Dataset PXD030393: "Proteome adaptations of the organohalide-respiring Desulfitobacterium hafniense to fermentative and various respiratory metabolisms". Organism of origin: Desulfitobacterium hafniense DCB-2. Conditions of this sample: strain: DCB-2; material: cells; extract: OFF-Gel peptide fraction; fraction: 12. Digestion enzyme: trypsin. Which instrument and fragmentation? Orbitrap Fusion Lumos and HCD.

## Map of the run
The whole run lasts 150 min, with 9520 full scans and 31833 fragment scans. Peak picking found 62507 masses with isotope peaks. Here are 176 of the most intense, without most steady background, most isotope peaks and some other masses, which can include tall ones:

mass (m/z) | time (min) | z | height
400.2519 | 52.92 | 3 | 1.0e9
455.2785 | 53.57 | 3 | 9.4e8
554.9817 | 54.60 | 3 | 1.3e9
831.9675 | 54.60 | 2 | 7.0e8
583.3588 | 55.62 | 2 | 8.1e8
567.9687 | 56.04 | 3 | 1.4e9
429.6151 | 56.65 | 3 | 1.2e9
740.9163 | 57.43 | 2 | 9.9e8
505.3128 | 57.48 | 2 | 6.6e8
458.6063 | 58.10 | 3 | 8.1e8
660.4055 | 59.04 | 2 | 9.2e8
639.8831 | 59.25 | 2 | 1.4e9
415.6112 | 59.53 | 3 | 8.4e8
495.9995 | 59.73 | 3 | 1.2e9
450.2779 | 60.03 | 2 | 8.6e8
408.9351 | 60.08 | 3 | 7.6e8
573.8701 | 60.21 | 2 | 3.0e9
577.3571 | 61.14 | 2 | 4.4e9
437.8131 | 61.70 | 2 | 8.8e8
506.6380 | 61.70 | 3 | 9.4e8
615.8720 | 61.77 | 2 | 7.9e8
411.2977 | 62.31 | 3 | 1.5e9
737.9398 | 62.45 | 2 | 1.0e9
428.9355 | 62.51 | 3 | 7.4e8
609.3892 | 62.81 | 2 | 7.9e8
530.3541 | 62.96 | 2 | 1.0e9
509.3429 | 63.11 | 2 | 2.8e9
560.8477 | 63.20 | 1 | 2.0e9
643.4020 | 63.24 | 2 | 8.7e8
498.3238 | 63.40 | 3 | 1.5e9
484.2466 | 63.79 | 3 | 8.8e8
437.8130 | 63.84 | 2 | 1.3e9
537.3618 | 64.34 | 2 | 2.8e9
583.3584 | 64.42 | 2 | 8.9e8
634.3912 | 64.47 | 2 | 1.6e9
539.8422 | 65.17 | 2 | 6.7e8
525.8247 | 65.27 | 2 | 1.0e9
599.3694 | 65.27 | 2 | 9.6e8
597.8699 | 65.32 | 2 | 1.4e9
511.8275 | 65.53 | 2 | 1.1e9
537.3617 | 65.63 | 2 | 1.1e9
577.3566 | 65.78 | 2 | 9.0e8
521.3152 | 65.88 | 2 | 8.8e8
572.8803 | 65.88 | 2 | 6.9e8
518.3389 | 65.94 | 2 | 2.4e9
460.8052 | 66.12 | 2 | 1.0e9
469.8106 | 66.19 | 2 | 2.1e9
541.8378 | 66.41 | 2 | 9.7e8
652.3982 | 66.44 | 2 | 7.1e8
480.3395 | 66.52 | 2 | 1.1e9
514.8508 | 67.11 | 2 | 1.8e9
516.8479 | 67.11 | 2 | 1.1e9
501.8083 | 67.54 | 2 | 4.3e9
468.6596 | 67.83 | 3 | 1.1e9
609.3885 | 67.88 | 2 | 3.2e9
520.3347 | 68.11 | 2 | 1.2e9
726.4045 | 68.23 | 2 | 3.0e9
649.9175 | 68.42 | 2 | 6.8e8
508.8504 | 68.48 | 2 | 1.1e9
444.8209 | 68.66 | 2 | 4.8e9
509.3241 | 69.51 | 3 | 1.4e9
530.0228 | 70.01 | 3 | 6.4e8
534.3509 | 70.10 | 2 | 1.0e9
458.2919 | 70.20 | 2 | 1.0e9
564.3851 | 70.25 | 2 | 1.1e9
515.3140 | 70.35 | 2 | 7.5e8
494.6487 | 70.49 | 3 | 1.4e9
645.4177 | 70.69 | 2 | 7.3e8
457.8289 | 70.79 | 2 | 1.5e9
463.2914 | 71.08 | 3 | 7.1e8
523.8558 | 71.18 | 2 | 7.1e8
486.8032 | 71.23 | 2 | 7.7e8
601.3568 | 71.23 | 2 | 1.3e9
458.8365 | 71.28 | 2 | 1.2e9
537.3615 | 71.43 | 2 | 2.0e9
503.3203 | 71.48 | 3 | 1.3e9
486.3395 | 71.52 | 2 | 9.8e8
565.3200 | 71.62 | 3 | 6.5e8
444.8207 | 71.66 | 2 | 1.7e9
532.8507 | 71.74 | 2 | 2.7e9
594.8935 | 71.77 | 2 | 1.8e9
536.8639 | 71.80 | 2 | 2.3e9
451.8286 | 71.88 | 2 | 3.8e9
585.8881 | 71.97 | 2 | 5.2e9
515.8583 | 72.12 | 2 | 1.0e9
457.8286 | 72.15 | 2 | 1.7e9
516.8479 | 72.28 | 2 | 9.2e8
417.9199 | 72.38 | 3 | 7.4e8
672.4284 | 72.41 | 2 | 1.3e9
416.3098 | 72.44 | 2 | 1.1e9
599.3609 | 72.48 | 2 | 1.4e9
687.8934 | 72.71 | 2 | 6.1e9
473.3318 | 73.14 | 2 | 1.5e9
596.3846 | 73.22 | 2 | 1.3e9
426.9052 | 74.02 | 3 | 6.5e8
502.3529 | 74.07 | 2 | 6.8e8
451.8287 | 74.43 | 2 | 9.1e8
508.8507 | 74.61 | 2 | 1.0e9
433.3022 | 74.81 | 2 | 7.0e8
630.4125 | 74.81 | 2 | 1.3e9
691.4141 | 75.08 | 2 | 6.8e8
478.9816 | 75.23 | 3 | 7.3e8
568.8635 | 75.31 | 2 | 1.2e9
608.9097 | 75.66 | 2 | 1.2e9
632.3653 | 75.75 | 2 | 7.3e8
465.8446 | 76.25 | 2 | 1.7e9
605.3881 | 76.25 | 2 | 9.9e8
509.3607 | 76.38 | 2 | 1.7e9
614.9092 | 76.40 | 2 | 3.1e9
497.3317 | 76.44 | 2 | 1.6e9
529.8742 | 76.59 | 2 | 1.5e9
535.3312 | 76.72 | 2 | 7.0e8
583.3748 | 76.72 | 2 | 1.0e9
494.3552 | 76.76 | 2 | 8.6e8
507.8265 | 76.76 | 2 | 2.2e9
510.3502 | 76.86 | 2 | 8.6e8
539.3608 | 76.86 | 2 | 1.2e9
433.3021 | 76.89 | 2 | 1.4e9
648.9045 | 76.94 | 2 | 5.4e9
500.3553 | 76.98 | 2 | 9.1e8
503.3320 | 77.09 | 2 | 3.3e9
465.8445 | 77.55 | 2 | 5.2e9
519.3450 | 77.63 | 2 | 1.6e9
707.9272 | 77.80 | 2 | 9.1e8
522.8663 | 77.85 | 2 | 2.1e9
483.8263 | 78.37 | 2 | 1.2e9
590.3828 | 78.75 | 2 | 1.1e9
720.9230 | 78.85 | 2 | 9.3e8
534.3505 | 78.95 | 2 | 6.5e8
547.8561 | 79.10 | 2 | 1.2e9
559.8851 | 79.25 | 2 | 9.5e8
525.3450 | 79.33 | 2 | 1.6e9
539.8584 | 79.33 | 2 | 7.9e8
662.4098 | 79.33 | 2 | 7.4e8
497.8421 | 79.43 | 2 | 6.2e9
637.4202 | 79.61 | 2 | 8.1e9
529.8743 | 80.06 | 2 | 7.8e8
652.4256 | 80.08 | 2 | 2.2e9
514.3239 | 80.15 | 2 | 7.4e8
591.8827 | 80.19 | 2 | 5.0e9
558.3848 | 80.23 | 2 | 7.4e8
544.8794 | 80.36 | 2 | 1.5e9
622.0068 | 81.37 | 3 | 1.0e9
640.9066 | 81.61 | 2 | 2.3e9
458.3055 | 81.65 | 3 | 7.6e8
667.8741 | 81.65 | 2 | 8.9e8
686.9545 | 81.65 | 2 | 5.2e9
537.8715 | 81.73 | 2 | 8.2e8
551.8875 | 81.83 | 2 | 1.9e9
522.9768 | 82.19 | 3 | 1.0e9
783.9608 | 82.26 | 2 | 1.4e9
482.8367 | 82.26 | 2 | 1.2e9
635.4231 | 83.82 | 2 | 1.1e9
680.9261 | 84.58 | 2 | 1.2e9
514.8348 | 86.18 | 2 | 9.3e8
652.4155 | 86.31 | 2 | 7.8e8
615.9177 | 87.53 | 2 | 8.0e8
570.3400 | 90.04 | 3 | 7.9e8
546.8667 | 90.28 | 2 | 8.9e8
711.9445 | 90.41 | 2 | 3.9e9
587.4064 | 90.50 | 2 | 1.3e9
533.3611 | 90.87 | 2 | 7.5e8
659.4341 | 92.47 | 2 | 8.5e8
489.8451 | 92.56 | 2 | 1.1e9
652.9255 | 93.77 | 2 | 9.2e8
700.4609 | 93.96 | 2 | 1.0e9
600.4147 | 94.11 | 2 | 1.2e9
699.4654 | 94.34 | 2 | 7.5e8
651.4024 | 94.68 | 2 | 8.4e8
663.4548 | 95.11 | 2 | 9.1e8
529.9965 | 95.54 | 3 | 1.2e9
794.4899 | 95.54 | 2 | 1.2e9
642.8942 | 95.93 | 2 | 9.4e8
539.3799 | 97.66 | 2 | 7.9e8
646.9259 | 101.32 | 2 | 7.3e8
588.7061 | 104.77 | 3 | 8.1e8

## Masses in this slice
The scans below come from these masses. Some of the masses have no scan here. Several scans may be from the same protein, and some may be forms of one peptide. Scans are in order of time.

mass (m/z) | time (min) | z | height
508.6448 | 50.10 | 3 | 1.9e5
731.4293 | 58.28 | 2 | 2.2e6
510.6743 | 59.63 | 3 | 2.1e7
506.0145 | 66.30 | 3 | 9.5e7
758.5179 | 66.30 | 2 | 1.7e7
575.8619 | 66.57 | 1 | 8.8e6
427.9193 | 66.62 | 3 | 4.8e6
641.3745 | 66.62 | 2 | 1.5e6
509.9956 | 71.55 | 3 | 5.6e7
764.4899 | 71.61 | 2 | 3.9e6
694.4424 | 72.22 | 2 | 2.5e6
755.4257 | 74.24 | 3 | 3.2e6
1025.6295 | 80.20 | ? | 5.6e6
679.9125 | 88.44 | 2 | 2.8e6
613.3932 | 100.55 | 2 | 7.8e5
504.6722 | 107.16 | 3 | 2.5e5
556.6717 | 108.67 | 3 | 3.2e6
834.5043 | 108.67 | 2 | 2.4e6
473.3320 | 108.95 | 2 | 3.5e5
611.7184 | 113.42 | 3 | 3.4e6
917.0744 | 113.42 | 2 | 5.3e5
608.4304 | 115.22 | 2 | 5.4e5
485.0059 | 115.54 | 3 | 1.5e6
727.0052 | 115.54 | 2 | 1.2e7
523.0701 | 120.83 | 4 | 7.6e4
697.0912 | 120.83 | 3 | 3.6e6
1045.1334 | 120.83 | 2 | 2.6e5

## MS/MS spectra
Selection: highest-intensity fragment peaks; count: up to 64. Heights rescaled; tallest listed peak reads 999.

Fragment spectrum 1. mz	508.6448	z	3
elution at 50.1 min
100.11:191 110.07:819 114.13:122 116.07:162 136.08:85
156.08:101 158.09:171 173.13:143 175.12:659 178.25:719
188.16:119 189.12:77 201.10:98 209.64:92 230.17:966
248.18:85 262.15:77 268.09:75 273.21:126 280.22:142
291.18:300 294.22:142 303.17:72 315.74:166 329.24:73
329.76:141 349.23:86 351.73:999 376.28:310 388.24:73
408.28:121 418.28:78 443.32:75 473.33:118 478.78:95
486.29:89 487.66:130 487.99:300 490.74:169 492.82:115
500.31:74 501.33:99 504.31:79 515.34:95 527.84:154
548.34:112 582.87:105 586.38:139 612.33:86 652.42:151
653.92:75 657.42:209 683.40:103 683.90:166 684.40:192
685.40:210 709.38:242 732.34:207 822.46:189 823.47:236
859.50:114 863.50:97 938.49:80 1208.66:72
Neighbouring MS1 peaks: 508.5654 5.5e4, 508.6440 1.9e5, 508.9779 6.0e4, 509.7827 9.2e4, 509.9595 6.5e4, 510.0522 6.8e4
Assignment: [+229.1629]-K[+229.1629]DLPAAHSAR
Assignment confidence: 0.99
Alternative assignments: none
From: ABC-type phosphate transport system periplasmic component-like protein (Dhaf_0121, B8FZA7)
Ions assigned: y(1) 175.12, y(6) 612.33, y(7) 709.38, y(8) 822.46, b(1)++ 294.22, b(2)++ 351.73, b(3)++ 408.28, b(6)++ 527.84, y(1)-NH3 158.09, immonium H 110.07, whole tag 230.17

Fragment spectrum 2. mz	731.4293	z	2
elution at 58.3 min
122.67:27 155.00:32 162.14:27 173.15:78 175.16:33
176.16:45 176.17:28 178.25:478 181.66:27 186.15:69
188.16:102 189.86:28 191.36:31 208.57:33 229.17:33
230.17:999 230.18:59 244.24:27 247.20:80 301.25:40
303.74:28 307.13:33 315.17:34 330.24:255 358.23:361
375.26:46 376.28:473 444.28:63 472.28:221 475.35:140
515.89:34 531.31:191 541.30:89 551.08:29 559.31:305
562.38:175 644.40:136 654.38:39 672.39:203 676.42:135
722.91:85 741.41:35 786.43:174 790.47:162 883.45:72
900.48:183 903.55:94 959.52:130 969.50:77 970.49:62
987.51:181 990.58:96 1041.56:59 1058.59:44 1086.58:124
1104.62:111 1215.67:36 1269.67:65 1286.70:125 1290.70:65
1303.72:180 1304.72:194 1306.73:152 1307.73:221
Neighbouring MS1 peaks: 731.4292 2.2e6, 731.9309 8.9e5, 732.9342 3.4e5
Assignment: [+229.1629]-QNSLNNSVK[+229.1629]
Assignment confidence: 0.99
Alternative assignments: none
From: Serine protease (Dhaf_3307, B8G2H5)
Ions assigned: y(1) 376.28, y(2) 475.35, y(3) 562.38, y(4) 676.42, y(5) 790.47, y(6) 903.55, y(7) 990.58, y(8) 1104.62, b(1) 358.23, b(2) 472.28, b(3) 559.31, b(4) 672.39, b(5) 786.43, b(6) 900.48, b(7) 987.51, b(8) 1086.58, b(3)-H2O 541.30, b(4)-H2O 654.38, b(6)-NH3 883.45, b(7)-H2O 969.50, b(7)-NH3 970.49, a(1) 330.24, a(2) 444.28, a(3) 531.31, a(4) 644.40, a(7) 959.52, a(8) 1058.59, precursor-NH3++ 722.91, internal NSL 315.17, whole tag 230.17

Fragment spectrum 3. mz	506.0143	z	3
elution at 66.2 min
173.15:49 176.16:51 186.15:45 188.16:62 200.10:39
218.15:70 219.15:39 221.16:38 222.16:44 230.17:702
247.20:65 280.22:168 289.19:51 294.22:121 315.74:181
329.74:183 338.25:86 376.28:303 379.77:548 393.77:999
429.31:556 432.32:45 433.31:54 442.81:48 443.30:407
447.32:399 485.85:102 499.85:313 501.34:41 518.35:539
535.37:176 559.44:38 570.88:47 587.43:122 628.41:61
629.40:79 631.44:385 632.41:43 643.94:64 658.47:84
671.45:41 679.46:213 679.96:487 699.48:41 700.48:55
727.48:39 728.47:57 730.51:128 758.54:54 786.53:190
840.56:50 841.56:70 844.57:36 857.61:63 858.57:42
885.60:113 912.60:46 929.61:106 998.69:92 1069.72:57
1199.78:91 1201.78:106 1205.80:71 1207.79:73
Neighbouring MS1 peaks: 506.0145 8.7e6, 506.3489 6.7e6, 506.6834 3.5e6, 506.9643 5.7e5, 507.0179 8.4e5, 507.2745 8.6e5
Assignment: [+229.1629]-K[+229.1629]AQVLAAK[+229.1629]
Assignment confidence: 0.99
Alternative assignments: none
From: Glycine--tRNA ligase beta subunit (glyS, B8FUJ0)
Ions assigned: y(1) 376.28, y(2) 447.32, y(3) 518.35, y(4) 631.44, y(5) 730.51, y(6) 858.57, y(7) 929.61, b(1) 587.43, b(1)++ 294.22, b(2) 658.47, b(2)++ 329.74, b(3) 786.53, b(3)++ 393.77, b(4) 885.60, b(4)++ 443.30, b(5) 998.69, b(5)++ 499.85, b(6) 1069.72, b(6)++ 535.37, b(7)++ 570.88, y(2)-H2O 429.31, a(1) 559.44, a(3) 758.54, a(4) 857.61, internal AQ 200.10, whole tag 230.17

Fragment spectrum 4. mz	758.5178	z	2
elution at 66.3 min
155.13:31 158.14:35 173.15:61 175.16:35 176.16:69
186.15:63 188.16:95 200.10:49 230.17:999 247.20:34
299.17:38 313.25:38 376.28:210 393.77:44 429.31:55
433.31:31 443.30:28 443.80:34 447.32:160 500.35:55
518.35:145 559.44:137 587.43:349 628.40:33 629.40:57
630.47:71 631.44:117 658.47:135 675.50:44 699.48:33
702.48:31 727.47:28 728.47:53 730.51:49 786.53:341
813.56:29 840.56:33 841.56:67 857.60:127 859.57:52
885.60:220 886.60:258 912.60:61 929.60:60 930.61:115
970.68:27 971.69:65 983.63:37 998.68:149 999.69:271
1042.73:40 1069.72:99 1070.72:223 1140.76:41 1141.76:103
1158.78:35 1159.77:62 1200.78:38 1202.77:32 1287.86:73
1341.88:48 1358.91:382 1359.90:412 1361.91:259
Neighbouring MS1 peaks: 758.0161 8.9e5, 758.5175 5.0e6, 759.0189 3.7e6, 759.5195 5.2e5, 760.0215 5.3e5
Same neutral mass as scan 3, in a different charge state and at about the same time. Shared peaks include scan 3's b(5), b(6), y(1), y(2), y(3), y(4), y(5) and y(7).
Assignment: [+229.1629]-K[+229.1629]AQVLAAK[+229.1629]
Assignment confidence: 0.99
Alternative assignments: none
From: Glycine--tRNA ligase beta subunit (glyS, B8FUJ0)
Ions assigned: y(1) 376.28, y(2) 447.32, y(3) 518.35, y(4) 631.44, y(5) 730.51, y(7) 929.60, b(1) 587.43, b(2) 658.47, b(3) 786.53, b(4) 885.60, b(4)++ 443.30, b(5) 998.68, b(6) 1069.72, b(7) 1140.76, y(2)-H2O 429.31, y(3)-H2O 500.35, a(1) 559.44, a(2) 630.47, a(4) 857.60, a(5) 970.68, internal AQV 299.17, whole tag 230.17

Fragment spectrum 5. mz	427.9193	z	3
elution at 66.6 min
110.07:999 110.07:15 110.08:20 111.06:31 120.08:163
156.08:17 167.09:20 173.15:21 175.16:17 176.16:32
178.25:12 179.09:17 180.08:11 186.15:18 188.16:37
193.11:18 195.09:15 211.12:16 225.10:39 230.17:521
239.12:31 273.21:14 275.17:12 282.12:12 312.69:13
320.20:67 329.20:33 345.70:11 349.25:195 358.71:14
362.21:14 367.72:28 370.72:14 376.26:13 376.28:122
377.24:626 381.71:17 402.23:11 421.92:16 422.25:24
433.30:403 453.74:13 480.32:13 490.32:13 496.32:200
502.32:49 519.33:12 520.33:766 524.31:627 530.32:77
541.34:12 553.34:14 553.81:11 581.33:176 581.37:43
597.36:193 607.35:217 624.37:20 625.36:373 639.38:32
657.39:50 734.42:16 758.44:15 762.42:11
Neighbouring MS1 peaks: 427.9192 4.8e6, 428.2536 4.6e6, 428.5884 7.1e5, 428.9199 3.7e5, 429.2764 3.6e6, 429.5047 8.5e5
Assignment: [+229.1629]-FFTHSGK[+229.1629]
Assignment confidence: 0.99
Alternative assignments: none
From: DNA topoisomerase (ATP-hydrolyzing) (Dhaf_2677, B8FW91)
Ions assigned: y(1) 376.28, y(2) 433.30, y(3) 520.33, y(4) 657.39, y(4)++ 329.20, y(5) 758.44, b(1) 377.24, b(2) 524.31, b(3) 625.36, b(4) 762.42, b(4)++ 381.71, b(6)++ 453.74, y(3)-H2O 502.32, y(4)-H2O 639.38, y(4)-H2O++ 320.20, y(5)-H2O++ 370.72, b(3)-H2O 607.35, a(1) 349.25, a(2) 496.32, a(3) 597.36, a(4) 734.42, precursor-H2O+++ 421.92, internal TH-CO 211.12, internal HS 225.10, internal TH 239.12, internal HSG 282.12, immonium H 110.07, immonium F 120.08, whole tag 230.17, precursor-H2O+++ isotope 422.25

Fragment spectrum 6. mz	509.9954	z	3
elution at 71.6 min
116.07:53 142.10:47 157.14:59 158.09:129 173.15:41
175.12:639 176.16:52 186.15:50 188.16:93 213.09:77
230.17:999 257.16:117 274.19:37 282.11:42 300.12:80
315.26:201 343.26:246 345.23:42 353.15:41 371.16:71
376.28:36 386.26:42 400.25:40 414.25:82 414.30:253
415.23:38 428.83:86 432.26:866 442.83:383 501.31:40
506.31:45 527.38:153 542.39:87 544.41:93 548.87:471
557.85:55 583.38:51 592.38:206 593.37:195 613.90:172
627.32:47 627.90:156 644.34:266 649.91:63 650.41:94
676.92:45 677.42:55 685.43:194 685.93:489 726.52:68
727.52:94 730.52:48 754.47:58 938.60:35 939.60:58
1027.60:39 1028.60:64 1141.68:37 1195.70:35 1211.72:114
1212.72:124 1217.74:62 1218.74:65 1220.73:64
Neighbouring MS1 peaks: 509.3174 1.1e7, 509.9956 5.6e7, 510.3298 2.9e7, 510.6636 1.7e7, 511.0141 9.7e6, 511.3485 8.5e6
Assignment: [+229.1629]-IALK[+229.1629]PDSAVR
Assignment confidence: 0.99
Alternative assignments: none
From: UvrABC system protein A (uvrA, B8FYX7)
Ions assigned: y(1) 175.12, y(2) 274.19, y(3) 345.23, y(4) 432.26, y(6) 644.34, y(7)++ 501.31, y(8)++ 557.85, y(9)++ 593.37, b(1) 343.26, b(2) 414.30, b(3) 527.38, b(4)++ 442.83, b(6)++ 548.87, b(7)++ 592.38, b(8)++ 627.90, y(1)-NH3 158.09, y(2)-NH3 257.16, y(4)-H2O 414.25, y(4)-NH3 415.23, y(6)-NH3 627.32, b(7)-H2O++ 583.38, a(1) 315.26, internal PD 213.09, internal PDS-H2O 282.11, internal PDS 300.12, internal PDSA 371.16, internal ALK[+229.1629] 542.39, whole tag 230.17

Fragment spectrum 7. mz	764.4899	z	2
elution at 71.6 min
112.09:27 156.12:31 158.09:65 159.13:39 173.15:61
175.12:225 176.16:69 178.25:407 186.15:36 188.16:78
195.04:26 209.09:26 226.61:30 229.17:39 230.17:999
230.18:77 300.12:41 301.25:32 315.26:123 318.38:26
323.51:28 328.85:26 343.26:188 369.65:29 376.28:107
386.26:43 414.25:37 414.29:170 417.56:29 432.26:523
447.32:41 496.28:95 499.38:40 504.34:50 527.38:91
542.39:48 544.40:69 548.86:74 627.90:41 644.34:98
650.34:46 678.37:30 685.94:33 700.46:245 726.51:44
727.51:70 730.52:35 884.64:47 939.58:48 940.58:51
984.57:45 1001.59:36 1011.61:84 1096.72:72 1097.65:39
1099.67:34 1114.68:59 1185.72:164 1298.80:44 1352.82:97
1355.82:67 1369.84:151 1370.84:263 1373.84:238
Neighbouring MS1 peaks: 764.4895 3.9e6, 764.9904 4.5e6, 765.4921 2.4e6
Same neutral mass as scan 6, at another charge and at about the same time. Shared peaks include scan 6's b(1), b(2), b(3), b(6)++, b(8)++, y(1), y(4) and y(6).
Assignment: [+229.1629]-IALK[+229.1629]PDSAVR
Assignment confidence: 0.99
Alternative assignments: none
From: UvrABC system protein A (uvrA, B8FYX7)
Ions assigned: y(1) 175.12, y(4) 432.26, y(6) 644.34, y(7) 1001.59, y(8) 1114.68, y(9) 1185.72, b(1) 343.26, b(2) 414.29, b(3) 527.38, b(4) 884.64, b(6) 1096.72, b(6)++ 548.86, b(8)++ 627.90, y(1)-NH3 158.09, y(4)-H2O 414.25, y(7)-NH3 984.57, y(8)-NH3 1097.65, a(1) 315.26, a(3) 499.38, internal PDS 300.12, internal ALK[+229.1629] 542.39, immonium R-NH3 112.09, whole tag 230.17

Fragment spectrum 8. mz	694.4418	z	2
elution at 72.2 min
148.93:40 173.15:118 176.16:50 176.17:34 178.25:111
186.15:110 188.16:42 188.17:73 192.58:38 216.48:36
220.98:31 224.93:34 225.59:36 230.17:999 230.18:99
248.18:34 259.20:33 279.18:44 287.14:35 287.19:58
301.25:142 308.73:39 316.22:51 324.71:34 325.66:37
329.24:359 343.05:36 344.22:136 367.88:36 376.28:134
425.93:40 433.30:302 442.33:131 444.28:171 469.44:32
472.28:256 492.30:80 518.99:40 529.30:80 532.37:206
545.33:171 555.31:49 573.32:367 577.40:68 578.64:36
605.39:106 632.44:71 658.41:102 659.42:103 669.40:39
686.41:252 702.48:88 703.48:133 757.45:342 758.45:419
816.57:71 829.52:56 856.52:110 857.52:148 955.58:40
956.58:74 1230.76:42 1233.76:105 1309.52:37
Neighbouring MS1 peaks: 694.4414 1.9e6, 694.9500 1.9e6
Assignment: [+229.1629]-GGQTIAVVGK[+229.1629]
Assignment confidence: 0.99
Alternative assignments: none
From: ABC transporter related (Dhaf_0340, B8G1N4)
Ions assigned: y(1) 376.28, y(2) 433.30, y(3) 532.37, y(5) 702.48, b(1) 287.19, b(2) 344.22, b(3) 472.28, b(4) 573.32, b(5) 686.41, b(6) 757.45, b(7) 856.52, b(8) 955.58, b(4)-H2O 555.31, a(1) 259.20, a(2) 316.22, a(3) 444.28, a(4) 545.33, a(5) 658.41, internal GQT 287.14, whole tag 230.17

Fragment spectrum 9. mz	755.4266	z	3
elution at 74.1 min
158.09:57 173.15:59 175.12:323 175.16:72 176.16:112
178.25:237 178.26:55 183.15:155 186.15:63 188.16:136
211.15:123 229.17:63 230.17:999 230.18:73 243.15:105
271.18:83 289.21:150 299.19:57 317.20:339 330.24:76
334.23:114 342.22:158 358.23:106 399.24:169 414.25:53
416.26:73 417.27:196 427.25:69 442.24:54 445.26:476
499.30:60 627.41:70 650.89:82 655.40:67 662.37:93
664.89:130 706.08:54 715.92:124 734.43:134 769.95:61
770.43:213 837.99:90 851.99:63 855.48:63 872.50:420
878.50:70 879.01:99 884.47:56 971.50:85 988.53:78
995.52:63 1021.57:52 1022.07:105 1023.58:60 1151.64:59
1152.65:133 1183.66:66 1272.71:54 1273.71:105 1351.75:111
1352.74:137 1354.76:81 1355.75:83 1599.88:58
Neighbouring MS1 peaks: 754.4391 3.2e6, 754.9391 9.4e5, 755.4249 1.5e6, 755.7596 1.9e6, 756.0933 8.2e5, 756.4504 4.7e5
Assignment: [+229.1629]-SQPLDNSK[+229.1629]PIYM[+15.9949]QIR
Assignment confidence: 0.99
Alternative assignments: none
From: Transcriptional regulator, GntR family (Dhaf_4731, B8FYX4)
Ions assigned: y(1) 175.12, y(3) 416.26, b(1) 317.20, b(2) 445.26, b(4) 655.40, b(5) 770.43, b(6) 884.47, b(7) 971.50, b(8)++ 664.89, b(10)++ 769.95, y(1)-NH3 158.09, y(2)-NH3 271.18, y(3)-NH3 399.24, y(4)-CH4SO 499.30, y(5)-CH4SO 662.37, y(7)-CH4SO 872.50, b(2)-H2O 427.25, a(1) 289.21, a(2) 417.27, a(4) 627.41, whole tag 230.17

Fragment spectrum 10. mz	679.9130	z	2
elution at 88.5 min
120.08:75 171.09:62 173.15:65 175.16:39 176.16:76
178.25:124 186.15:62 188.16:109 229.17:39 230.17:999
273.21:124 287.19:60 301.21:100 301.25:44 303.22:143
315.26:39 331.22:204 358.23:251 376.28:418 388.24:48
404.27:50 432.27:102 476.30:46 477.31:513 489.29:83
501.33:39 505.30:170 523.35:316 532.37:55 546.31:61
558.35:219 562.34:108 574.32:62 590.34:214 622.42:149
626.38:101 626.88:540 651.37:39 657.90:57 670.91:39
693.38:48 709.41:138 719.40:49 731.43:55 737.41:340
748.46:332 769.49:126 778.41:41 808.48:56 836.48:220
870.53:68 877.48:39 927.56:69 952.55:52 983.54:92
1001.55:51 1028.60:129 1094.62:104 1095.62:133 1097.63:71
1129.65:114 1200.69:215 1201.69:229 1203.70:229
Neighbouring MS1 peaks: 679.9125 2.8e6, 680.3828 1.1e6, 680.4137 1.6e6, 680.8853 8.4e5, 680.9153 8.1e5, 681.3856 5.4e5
Assignment: [+229.1629]-TTGTFVFK[+229.1629]
Assignment confidence: 0.99
Alternative assignments: none
From: Uncharacterized protein (Dhaf_2200, B8FSM3)
Ions assigned: y(1) 376.28, y(2) 523.35, y(3) 622.42, y(4) 769.49, y(5) 870.53, y(6) 927.56, y(7) 1028.60, b(1) 331.22, b(2) 432.27, b(3) 489.29, b(4) 590.34, b(5) 737.41, b(6) 836.48, b(7) 983.54, b(5)-H2O 719.40, a(1) 303.22, a(2) 404.27, a(4) 562.34, a(5) 709.41, a(6) 808.48, precursor-H2O++ 670.91, immonium F 120.08, whole tag 230.17

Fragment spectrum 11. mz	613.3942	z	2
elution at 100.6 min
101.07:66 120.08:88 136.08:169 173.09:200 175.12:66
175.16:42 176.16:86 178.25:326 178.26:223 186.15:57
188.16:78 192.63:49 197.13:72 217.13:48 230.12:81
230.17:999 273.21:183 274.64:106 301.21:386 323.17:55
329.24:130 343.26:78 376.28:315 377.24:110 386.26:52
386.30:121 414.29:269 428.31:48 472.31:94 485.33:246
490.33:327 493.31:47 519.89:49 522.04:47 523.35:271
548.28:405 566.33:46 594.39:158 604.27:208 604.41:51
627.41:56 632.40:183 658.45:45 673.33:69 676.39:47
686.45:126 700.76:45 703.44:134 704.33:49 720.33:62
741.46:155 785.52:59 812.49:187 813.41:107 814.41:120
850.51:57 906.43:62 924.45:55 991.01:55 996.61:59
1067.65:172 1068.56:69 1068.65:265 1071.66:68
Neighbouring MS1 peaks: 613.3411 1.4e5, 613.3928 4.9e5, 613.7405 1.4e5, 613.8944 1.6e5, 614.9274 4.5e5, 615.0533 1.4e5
Assignment: [+229.1629]-AIAFAFK[+229.1629]
Assignment confidence: 0.99
Alternative assignments: none
From: DNA topoisomerase (ATP-hydrolyzing) (Dhaf_2677, B8FW91)
Ions assigned: y(1) 376.28, y(2) 523.35, y(3) 594.39, y(4) 741.46, y(5) 812.49, b(1) 301.21, b(2) 414.29, b(3) 485.33, b(4) 632.40, b(5) 703.44, b(6) 850.51, a(1) 273.21, a(2) 386.30, a(4) 604.41, immonium F 120.08, whole tag 230.17

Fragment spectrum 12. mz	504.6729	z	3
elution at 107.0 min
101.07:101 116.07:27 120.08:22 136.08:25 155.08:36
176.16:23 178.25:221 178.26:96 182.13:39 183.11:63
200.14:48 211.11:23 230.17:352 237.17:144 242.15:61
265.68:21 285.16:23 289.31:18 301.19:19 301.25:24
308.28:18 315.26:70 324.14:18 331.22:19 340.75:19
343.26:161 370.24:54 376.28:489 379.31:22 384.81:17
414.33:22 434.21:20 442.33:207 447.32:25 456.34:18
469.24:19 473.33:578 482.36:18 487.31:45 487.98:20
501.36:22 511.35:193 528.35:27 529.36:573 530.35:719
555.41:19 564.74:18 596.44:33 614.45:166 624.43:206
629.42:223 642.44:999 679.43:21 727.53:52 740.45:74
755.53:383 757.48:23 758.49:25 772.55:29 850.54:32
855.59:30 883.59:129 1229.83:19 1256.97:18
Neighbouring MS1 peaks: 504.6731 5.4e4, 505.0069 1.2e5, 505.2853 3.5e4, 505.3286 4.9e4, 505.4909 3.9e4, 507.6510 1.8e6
Assignment: [+229.1629]-LVSLIQVGPK[+229.1629]
Assignment confidence: 0.99
Alternative assignments: none
From: DNA topoisomerase (ATP-hydrolyzing) (Dhaf_2677, B8FW91)
Ions assigned: y(1) 376.28, y(2) 473.33, y(2)++ 237.17, y(3) 530.35, y(3)++ 265.68, y(4) 629.42, y(5) 757.48, b(1) 343.26, b(2) 442.33, b(3) 529.36, b(4) 642.44, b(5) 755.53, b(6) 883.59, y(5)-NH3 740.45, b(3)-H2O 511.35, b(4)-H2O 624.43, a(1) 315.26, a(2) 414.33, a(3) 501.36, a(4) 614.45, a(5) 727.53, a(6) 855.59, internal GP 155.08, internal IQ 242.15, internal QVG 285.16, immonium Q 101.07, whole tag 230.17

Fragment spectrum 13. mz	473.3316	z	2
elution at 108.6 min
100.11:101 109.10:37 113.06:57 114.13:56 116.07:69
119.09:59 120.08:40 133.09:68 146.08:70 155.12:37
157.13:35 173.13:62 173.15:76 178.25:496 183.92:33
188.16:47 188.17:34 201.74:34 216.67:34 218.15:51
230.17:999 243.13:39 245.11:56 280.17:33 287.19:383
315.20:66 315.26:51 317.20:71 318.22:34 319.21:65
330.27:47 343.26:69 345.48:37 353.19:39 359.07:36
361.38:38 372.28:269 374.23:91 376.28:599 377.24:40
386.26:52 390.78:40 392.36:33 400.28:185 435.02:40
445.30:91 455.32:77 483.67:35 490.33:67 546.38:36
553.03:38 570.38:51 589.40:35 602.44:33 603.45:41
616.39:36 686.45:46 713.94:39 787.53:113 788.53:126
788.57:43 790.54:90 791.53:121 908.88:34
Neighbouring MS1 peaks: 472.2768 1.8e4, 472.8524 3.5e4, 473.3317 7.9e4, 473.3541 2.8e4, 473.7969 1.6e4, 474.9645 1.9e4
Assignment: no confident match

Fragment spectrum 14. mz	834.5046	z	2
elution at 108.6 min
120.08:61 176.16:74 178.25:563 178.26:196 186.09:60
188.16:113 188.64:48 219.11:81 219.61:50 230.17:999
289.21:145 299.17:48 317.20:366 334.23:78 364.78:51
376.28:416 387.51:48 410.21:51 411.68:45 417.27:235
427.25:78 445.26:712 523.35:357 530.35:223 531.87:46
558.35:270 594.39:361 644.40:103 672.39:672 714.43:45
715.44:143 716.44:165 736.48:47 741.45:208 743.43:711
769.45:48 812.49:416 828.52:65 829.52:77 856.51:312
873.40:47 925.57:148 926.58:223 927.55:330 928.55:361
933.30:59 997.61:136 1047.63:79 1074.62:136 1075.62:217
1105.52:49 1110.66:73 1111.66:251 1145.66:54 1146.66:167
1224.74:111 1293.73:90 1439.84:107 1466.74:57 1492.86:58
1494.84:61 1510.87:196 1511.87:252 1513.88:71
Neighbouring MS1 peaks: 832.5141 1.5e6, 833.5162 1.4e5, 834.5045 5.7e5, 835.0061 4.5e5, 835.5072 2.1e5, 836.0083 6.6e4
Against scan 11, this peptide measures about 442.22 Da heavier. Shared peaks include that scan's y(1), y(2), y(3), y(4) and y(5). Moved by the same mass: scan 11's b(1) to 743.43 (b(5) here), b(2) to 856.51 (b(6) here), b(3) to 927.55 (b(7) here), b(4) to 1074.62 (b(8) here), b(5) to 1145.66 (b(9) here).
Assignment: [+229.1629]-SQINAIAFAFK[+229.1629]
Assignment confidence: 0.99
Alternative assignments: none
From: DNA topoisomerase (ATP-hydrolyzing) (Dhaf_2677, B8FW91)
Ions assigned: y(1) 376.28, y(2) 523.35, y(3) 594.39, y(4) 741.45, y(5) 812.49, y(6) 925.57, y(8) 1110.66, b(1) 317.20, b(2) 445.26, b(3) 558.35, b(4) 672.39, b(5) 743.43, b(6) 856.51, b(7) 927.55, b(8) 1074.62, b(9) 1145.66, b(2)-H2O 427.25, a(1) 289.21, a(2) 417.27, a(3) 530.35, a(4) 644.40, a(5) 715.44, a(6) 828.52, internal NA 186.09, internal AF 219.11, internal INA 299.17, immonium F 120.08, whole tag 230.17, b(7) isotope 928.55

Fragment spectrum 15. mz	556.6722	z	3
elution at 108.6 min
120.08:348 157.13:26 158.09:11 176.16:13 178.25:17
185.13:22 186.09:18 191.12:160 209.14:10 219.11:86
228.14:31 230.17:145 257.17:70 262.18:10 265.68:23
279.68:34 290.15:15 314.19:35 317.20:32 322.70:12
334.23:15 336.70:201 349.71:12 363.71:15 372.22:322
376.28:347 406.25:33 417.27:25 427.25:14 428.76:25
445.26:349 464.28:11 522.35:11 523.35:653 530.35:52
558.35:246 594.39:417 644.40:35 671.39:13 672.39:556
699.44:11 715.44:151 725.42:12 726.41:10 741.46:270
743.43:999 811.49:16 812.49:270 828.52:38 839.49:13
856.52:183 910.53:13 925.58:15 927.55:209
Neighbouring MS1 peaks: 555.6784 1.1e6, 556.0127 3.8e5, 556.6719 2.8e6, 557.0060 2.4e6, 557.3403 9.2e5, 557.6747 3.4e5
Same neutral mass as scan 14, in a different charge state and at about the same time. Shared peaks include scan 14's b(6), b(7), y(1), y(2), y(3), y(4), y(5) and y(6).
Assignment: [+229.1629]-SQINAIAFAFK[+229.1629]
Assignment confidence: 0.99
Alternative assignments: none
From: DNA topoisomerase (ATP-hydrolyzing) (Dhaf_2677, B8FW91)
Ions assigned: y(1) 376.28, y(2) 523.35, y(2)++ 262.18, y(3) 594.39, y(4) 741.46, y(5) 812.49, y(6) 925.58, b(1) 317.20, b(2) 445.26, b(3) 558.35, b(4) 672.39, b(5) 743.43, b(6) 856.52, b(7) 927.55, b(2)-H2O 427.25, b(5)-H2O 725.42, b(5)-NH3 726.41, b(6)-NH3 839.49, b(7)-NH3 910.53, a(2) 417.27, a(3) 530.35, a(4) 644.40, a(5) 715.44, a(6) 828.52, internal AI-CO 157.13, internal NA-CO 158.09, internal AI 185.13, internal NA 186.09, internal AF-CO 191.12, internal AF 219.11, internal IN 228.14, internal AFA 290.15, immonium F 120.08, whole tag 230.17

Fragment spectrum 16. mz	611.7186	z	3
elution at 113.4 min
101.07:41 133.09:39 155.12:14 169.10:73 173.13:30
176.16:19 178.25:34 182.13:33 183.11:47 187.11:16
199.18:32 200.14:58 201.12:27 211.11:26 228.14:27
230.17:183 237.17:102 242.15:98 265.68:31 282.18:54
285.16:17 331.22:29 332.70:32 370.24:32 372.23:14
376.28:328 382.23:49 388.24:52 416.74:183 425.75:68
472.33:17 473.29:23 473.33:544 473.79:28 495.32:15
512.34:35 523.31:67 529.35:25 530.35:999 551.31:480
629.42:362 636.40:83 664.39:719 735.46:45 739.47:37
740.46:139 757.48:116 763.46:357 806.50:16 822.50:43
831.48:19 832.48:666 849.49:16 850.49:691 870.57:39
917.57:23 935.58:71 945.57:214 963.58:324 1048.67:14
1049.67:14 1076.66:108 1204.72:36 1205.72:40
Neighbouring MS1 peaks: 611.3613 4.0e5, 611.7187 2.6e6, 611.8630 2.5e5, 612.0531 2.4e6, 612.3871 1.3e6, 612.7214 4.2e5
Relative to scan 12, the neutral mass is about 321.14 Da heavier. Shared peaks include that scan's y(1), y(2), y(2)++, y(3), y(3)++, y(4) and y(5). Shifted by that mass: that scan's b(1) to 664.39 (b(4) here), b(2) to 763.46 (b(5) here), b(3) to 850.49 (b(6) here), b(4) to 963.58 (b(7) here), b(5) to 1076.66 (b(8) here).
Assignment: [+229.1629]-TGYLVSLIQVGPK[+229.1629]
Assignment confidence: 0.99
Alternative assignments: none
From: DNA topoisomerase (ATP-hydrolyzing) (Dhaf_2677, B8FW91)
Ions assigned: y(1) 376.28, y(2) 473.33, y(2)++ 237.17, y(3) 530.35, y(3)++ 265.68, y(4) 629.42, y(5) 757.48, y(6) 870.57, b(1) 331.22, b(2) 388.24, b(3) 551.31, b(4) 664.39, b(5) 763.46, b(6) 850.49, b(7) 963.58, b(8) 1076.66, b(9) 1204.72, y(3)-H2O 512.34, y(5)-NH3 740.46, b(6)-H2O 832.48, b(7)-H2O 945.57, a(3) 523.31, a(4) 636.40, a(5) 735.46, a(6) 822.50, a(7) 935.58, a(8) 1048.67, internal VS-H2O 169.10, internal SL-CO 173.13, internal SL-H2O 183.11, internal VS 187.11, internal QV-CO 200.14, internal SL 201.12, internal QV 228.14, internal IQ 242.15, internal QVG 285.16, immonium Q 101.07, whole tag 230.17, a(8) isotope 1049.67, b(9) isotope 1205.72

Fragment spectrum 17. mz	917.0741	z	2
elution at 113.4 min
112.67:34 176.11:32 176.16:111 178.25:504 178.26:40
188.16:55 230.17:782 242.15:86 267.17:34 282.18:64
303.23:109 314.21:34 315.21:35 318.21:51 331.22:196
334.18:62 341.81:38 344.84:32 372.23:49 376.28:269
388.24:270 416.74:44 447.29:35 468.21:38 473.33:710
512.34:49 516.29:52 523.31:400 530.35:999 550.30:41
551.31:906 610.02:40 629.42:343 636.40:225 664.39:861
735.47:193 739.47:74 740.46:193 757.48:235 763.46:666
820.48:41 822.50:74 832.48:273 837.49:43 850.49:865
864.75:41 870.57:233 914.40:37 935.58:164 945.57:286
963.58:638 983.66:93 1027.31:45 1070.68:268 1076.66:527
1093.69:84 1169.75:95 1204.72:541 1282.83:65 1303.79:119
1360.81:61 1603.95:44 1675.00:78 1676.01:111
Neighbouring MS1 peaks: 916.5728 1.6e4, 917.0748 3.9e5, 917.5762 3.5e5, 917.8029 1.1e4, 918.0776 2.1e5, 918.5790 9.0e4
Same neutral mass as scan 16, in a different charge state and at about the same time. Shared peaks include scan 16's b(8), b(9), y(1), y(2), y(3), y(4), y(5) and y(6).
Assignment: [+229.1629]-TGYLVSLIQVGPK[+229.1629]
Assignment confidence: 0.99
Alternative assignments: none
From: DNA topoisomerase (ATP-hydrolyzing) (Dhaf_2677, B8FW91)
Ions assigned: y(1) 376.28, y(2) 473.33, y(3) 530.35, y(4) 629.42, y(5) 757.48, y(6) 870.57, y(7) 983.66, y(8) 1070.68, y(9) 1169.75, y(10) 1282.83, b(1) 331.22, b(2) 388.24, b(3) 551.31, b(4) 664.39, b(5) 763.46, b(6) 850.49, b(7) 963.58, b(8) 1076.66, b(9) 1204.72, b(10) 1303.79, b(11) 1360.81, y(3)-H2O 512.34, y(5)-NH3 740.46, b(6)-H2O 832.48, b(7)-H2O 945.57, a(1) 303.23, a(3) 523.31, a(4) 636.40, a(5) 735.47, a(6) 822.50, a(7) 935.58, internal IQ 242.15, internal SLI 314.21, internal GYL 334.18, whole tag 230.17

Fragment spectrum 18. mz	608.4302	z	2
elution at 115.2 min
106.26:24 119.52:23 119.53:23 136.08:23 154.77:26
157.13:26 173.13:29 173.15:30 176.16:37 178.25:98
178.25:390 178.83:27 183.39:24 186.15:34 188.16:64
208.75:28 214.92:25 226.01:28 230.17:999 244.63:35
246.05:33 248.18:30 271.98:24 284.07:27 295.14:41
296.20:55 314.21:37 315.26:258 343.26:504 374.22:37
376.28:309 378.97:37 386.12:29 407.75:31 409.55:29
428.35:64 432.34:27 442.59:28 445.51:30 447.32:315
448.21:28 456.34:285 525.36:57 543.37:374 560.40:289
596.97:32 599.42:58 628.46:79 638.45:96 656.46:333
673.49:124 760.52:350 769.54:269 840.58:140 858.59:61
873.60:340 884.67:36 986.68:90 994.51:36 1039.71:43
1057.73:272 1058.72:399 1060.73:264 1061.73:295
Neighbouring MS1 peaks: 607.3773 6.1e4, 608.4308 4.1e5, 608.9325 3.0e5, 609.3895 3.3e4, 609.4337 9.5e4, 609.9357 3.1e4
Assignment: [+229.1629]-ILSIIAK[+229.1629]
Assignment confidence: 0.80
Alternative assignments: [+229.1629]-LLSLLAK[+229.1629] (confidence 0.20)
Leucine and isoleucine cannot be told apart here.
From: histidine kinase (Dhaf_4780, B8FZ23)
Ions assigned, assuming the first: y(1) 376.28, y(2) 447.32, y(3) 560.40, y(4) 673.49, y(5) 760.52, y(6) 873.60, b(1) 343.26, b(2) 456.34, b(3) 543.37, b(4) 656.46, b(5) 769.54, b(6) 840.58, b(3)-H2O 525.36, b(4)-H2O 638.45, a(1) 315.26, a(2) 428.35, a(4) 628.46, precursor-H2O++ 599.42, internal LSI-H2O 296.20, internal LSI 314.21, whole tag 230.17

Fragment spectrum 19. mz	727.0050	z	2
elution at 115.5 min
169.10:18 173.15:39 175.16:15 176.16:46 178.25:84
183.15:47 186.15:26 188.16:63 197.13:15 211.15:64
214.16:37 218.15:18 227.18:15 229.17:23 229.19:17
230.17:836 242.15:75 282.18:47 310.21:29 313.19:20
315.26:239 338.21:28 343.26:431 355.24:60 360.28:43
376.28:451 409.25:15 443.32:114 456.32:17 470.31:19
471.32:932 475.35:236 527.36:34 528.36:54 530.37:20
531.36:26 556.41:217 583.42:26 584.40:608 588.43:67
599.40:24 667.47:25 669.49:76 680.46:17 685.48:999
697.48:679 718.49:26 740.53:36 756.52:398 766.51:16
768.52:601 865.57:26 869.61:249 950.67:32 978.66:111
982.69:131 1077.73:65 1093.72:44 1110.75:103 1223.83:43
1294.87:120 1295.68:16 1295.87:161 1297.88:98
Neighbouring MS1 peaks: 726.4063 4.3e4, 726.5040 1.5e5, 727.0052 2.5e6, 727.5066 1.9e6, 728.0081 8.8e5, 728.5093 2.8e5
Assignment: [+229.1629]-LQILAPLVK[+229.1629]
Assignment confidence: 0.99
Alternative assignments: none
From: UvrABC system protein A (uvrA, B8FYX7)
Ions assigned: y(1) 376.28, y(2) 475.35, y(3) 588.43, y(4) 685.48, y(5) 756.52, y(6) 869.61, y(7) 982.69, y(8) 1110.75, b(1) 343.26, b(2) 471.32, b(3) 584.40, b(4) 697.48, b(5) 768.52, b(6) 865.57, b(7) 978.66, b(8) 1077.73, y(4)-H2O 667.47, y(8)-NH3 1093.72, b(4)-NH3 680.46, a(1) 315.26, a(2) 443.32, a(3) 556.41, a(4) 669.49, a(5) 740.53, a(7) 950.67, precursor-NH3++ 718.49, internal AP 169.10, internal PL-CO 183.15, internal PL 211.15, internal QI-CO 214.16, internal IL 227.18, internal QI 242.15, internal LAP 282.18, internal PLV 310.21, internal QIL 355.24, whole tag 230.17

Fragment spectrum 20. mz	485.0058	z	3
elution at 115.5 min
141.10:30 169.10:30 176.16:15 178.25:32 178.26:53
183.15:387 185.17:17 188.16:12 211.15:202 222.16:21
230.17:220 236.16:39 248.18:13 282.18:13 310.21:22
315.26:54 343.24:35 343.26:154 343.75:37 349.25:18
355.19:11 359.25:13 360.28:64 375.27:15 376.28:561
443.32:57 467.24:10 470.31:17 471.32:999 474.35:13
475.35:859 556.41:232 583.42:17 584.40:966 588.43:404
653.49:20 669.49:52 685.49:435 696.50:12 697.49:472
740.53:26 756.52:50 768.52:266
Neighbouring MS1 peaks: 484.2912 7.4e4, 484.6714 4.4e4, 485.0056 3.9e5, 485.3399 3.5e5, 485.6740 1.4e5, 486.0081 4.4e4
Same neutral mass as scan 19, at another charge and at about the same time. Recurring here: scan 19's b(3), b(4), b(5), y(1), y(2), y(3), y(4) and y(5).
Assignment: [+229.1629]-LQILAPLVK[+229.1629]
Assignment confidence: 0.99
Alternative assignments: none
From: UvrABC system protein A (uvrA, B8FYX7)
Ions assigned: y(1) 376.28, y(2) 475.35, y(3) 588.43, y(4) 685.49, y(4)++ 343.24, y(5) 756.52, b(1) 343.26, b(2) 471.32, b(3) 584.40, b(4) 697.49, b(5) 768.52, y(1)-NH3 359.25, a(1) 315.26, a(2) 443.32, a(3) 556.41, a(4) 669.49, a(5) 740.53, internal AP-CO 141.10, internal AP 169.10, internal PL-CO 183.15, internal PL 211.15, internal LAP 282.18, internal PLV 310.21, whole tag 230.17

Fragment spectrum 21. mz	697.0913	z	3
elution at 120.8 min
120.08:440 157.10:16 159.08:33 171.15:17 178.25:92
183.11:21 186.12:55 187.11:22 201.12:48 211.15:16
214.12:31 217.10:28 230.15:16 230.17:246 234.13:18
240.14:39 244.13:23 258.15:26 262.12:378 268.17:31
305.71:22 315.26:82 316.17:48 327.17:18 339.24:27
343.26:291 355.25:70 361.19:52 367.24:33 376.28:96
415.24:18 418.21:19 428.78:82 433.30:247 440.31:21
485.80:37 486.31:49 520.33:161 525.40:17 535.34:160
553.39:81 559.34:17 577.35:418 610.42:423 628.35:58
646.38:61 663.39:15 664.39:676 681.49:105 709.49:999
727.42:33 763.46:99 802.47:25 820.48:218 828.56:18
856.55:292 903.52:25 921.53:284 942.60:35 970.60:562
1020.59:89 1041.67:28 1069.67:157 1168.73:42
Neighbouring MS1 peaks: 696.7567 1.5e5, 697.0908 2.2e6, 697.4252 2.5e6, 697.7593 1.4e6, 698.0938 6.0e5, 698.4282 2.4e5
Assignment: [+229.1629]-IPLGVFNVVTGVSGSGK[+229.1629]
Assignment confidence: 0.99
Alternative assignments: none
From: UvrABC system protein A (uvrA, B8FYX7)
Ions assigned: y(1) 376.28, y(2) 433.30, y(3) 520.33, y(4) 577.35, y(5) 664.39, y(6) 763.46, y(7) 820.48, y(8) 921.53, y(9) 1020.59, b(1) 343.26, b(2) 440.31, b(3) 553.39, b(4) 610.42, b(5) 709.49, b(6) 856.55, b(7) 970.60, b(8) 1069.67, b(9) 1168.73, y(4)-H2O 559.34, y(5)-H2O 646.38, y(7)-H2O 802.47, y(8)-H2O 903.52, a(1) 315.26, a(3) 525.40, a(5) 681.49, a(6) 828.56, a(7) 942.60, a(8) 1041.67, internal GV 157.10, internal TG 159.08, internal VT-H2O 183.11, internal NV-CO 186.12, internal VS 187.11, internal VT 201.12, internal PL 211.15, internal NV 214.12, internal FN-CO 234.13, internal VTG-H2O 240.14, internal GVS 244.13, internal VTG 258.15, internal FN 262.12, internal PLG 268.17, internal VFN 361.19, internal PLGV 367.24, internal GVFN 418.21, internal PLGVFN 628.35, immonium F 120.08, whole tag 230.17

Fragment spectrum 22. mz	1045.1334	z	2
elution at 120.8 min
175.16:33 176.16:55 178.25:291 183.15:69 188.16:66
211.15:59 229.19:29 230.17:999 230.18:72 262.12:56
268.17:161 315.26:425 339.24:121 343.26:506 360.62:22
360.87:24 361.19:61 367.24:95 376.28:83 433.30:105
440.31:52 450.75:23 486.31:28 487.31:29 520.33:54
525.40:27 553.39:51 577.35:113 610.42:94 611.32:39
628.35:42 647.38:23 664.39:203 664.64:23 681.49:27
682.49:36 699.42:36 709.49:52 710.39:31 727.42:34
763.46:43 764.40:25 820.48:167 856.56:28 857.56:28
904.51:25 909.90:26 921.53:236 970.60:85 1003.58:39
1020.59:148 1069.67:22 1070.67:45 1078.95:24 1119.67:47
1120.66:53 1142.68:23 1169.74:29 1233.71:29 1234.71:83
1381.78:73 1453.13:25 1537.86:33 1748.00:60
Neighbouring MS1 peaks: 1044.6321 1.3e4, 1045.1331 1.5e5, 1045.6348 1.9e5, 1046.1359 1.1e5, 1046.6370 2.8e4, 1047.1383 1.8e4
Same neutral mass as scan 21, at another charge and at about the same time. Shared peaks include scan 21's y(2), y(3), y(4), y(5), y(6), y(7), y(8) and y(9).
Assignment: [+229.1629]-IPLGVFNVVTGVSGSGK[+229.1629]
Assignment confidence: 0.99
Alternative assignments: none
From: UvrABC system protein A (uvrA, B8FYX7)
Ions assigned: y(1) 376.28, y(2) 433.30, y(3) 520.33, y(4) 577.35, y(5) 664.39, y(6) 763.46, y(7) 820.48, y(8) 921.53, y(9) 1020.59, y(10) 1119.67, y(11) 1233.71, b(1) 343.26, b(2) 440.31, b(3) 553.39, b(4) 610.42, b(5) 709.49, b(6) 856.56, b(7) 970.60, b(8) 1069.67, a(1) 315.26, a(3) 525.40, a(5) 681.49, internal PL-CO 183.15, internal PL 211.15, internal FN 262.12, internal PLG 268.17, internal VFN 361.19, internal PLGV 367.24, internal PLGVFN 628.35, whole tag 230.17, b(6) isotope 857.56, y(10) isotope 1120.66

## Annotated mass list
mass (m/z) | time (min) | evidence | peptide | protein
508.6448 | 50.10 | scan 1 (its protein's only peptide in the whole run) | [+229.1629]-K[+229.1629]DLPAAHSAR | ABC-type phosphate transport system periplasmic component-like protein (B8FZA7) (rests on one peptide)
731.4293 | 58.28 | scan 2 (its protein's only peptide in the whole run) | [+229.1629]-QNSLNNSVK[+229.1629] | Serine protease (B8G2H5) (rests on one peptide)
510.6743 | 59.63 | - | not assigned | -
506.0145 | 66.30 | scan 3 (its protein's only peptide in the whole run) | [+229.1629]-K[+229.1629]AQVLAAK[+229.1629] | glyS (rests on one peptide)
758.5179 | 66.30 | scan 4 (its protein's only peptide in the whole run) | [+229.1629]-K[+229.1629]AQVLAAK[+229.1629] | glyS (rests on one peptide)
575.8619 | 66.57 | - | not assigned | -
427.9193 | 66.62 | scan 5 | [+229.1629]-FFTHSGK[+229.1629] | DNA topoisomerase (ATP-hydrolyzing) (B8FW91)
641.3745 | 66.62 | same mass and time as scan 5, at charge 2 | [+229.1629]-FFTHSGK[+229.1629] | DNA topoisomerase (ATP-hydrolyzing) (B8FW91)
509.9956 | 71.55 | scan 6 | [+229.1629]-IALK[+229.1629]PDSAVR | uvrA
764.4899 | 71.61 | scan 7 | [+229.1629]-IALK[+229.1629]PDSAVR | uvrA
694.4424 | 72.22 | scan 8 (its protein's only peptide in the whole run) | [+229.1629]-GGQTIAVVGK[+229.1629] | ABC transporter related (B8G1N4) (rests on one peptide)
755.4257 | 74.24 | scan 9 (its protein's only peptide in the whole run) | [+229.1629]-SQPLDNSK[+229.1629]PIYM[+15.9949]QIR | Transcriptional regulator, GntR family (B8FYX4) (rests on one peptide)
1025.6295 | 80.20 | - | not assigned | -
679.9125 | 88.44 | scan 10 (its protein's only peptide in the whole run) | [+229.1629]-TTGTFVFK[+229.1629] | Uncharacterized protein (B8FSM3) (rests on one peptide)
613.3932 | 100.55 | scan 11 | [+229.1629]-AIAFAFK[+229.1629] | DNA topoisomerase (ATP-hydrolyzing) (B8FW91)
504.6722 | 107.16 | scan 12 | [+229.1629]-LVSLIQVGPK[+229.1629] | DNA topoisomerase (ATP-hydrolyzing) (B8FW91)
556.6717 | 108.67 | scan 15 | [+229.1629]-SQINAIAFAFK[+229.1629] | DNA topoisomerase (ATP-hydrolyzing) (B8FW91)
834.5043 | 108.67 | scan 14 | [+229.1629]-SQINAIAFAFK[+229.1629] | DNA topoisomerase (ATP-hydrolyzing) (B8FW91)
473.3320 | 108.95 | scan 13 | not assigned | -
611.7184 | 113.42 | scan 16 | [+229.1629]-TGYLVSLIQVGPK[+229.1629] | DNA topoisomerase (ATP-hydrolyzing) (B8FW91)
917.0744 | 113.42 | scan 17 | [+229.1629]-TGYLVSLIQVGPK[+229.1629] | DNA topoisomerase (ATP-hydrolyzing) (B8FW91)
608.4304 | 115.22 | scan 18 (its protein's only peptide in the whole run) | [+229.1629]-ILSIIAK[+229.1629] (I or L uncertain) | histidine kinase (B8FZ23) (rests on one peptide)
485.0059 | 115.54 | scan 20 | [+229.1629]-LQILAPLVK[+229.1629] | uvrA
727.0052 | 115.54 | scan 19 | [+229.1629]-LQILAPLVK[+229.1629] | uvrA
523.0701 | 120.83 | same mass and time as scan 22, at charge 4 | [+229.1629]-IPLGVFNVVTGVSGSGK[+229.1629] | uvrA
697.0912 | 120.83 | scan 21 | [+229.1629]-IPLGVFNVVTGVSGSGK[+229.1629] | uvrA
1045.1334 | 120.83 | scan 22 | [+229.1629]-IPLGVFNVVTGVSGSGK[+229.1629] | uvrA

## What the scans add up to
- Scans 5, 11, 12, 14, 15, 16 and 17: 5 peptides of DNA topoisomerase (ATP-hydrolyzing) (Dhaf_2677, B8FW91). These scans cover residues 528-538, 557-563 and 749-761 of its 808 residues.
- Scans 6, 7, 19, 20, 21 and 22: 3 peptides of UvrABC system protein A (uvrA, B8FYX7). These scans cover residues 150-158, 209-218 and 629-645 of its 940 residues.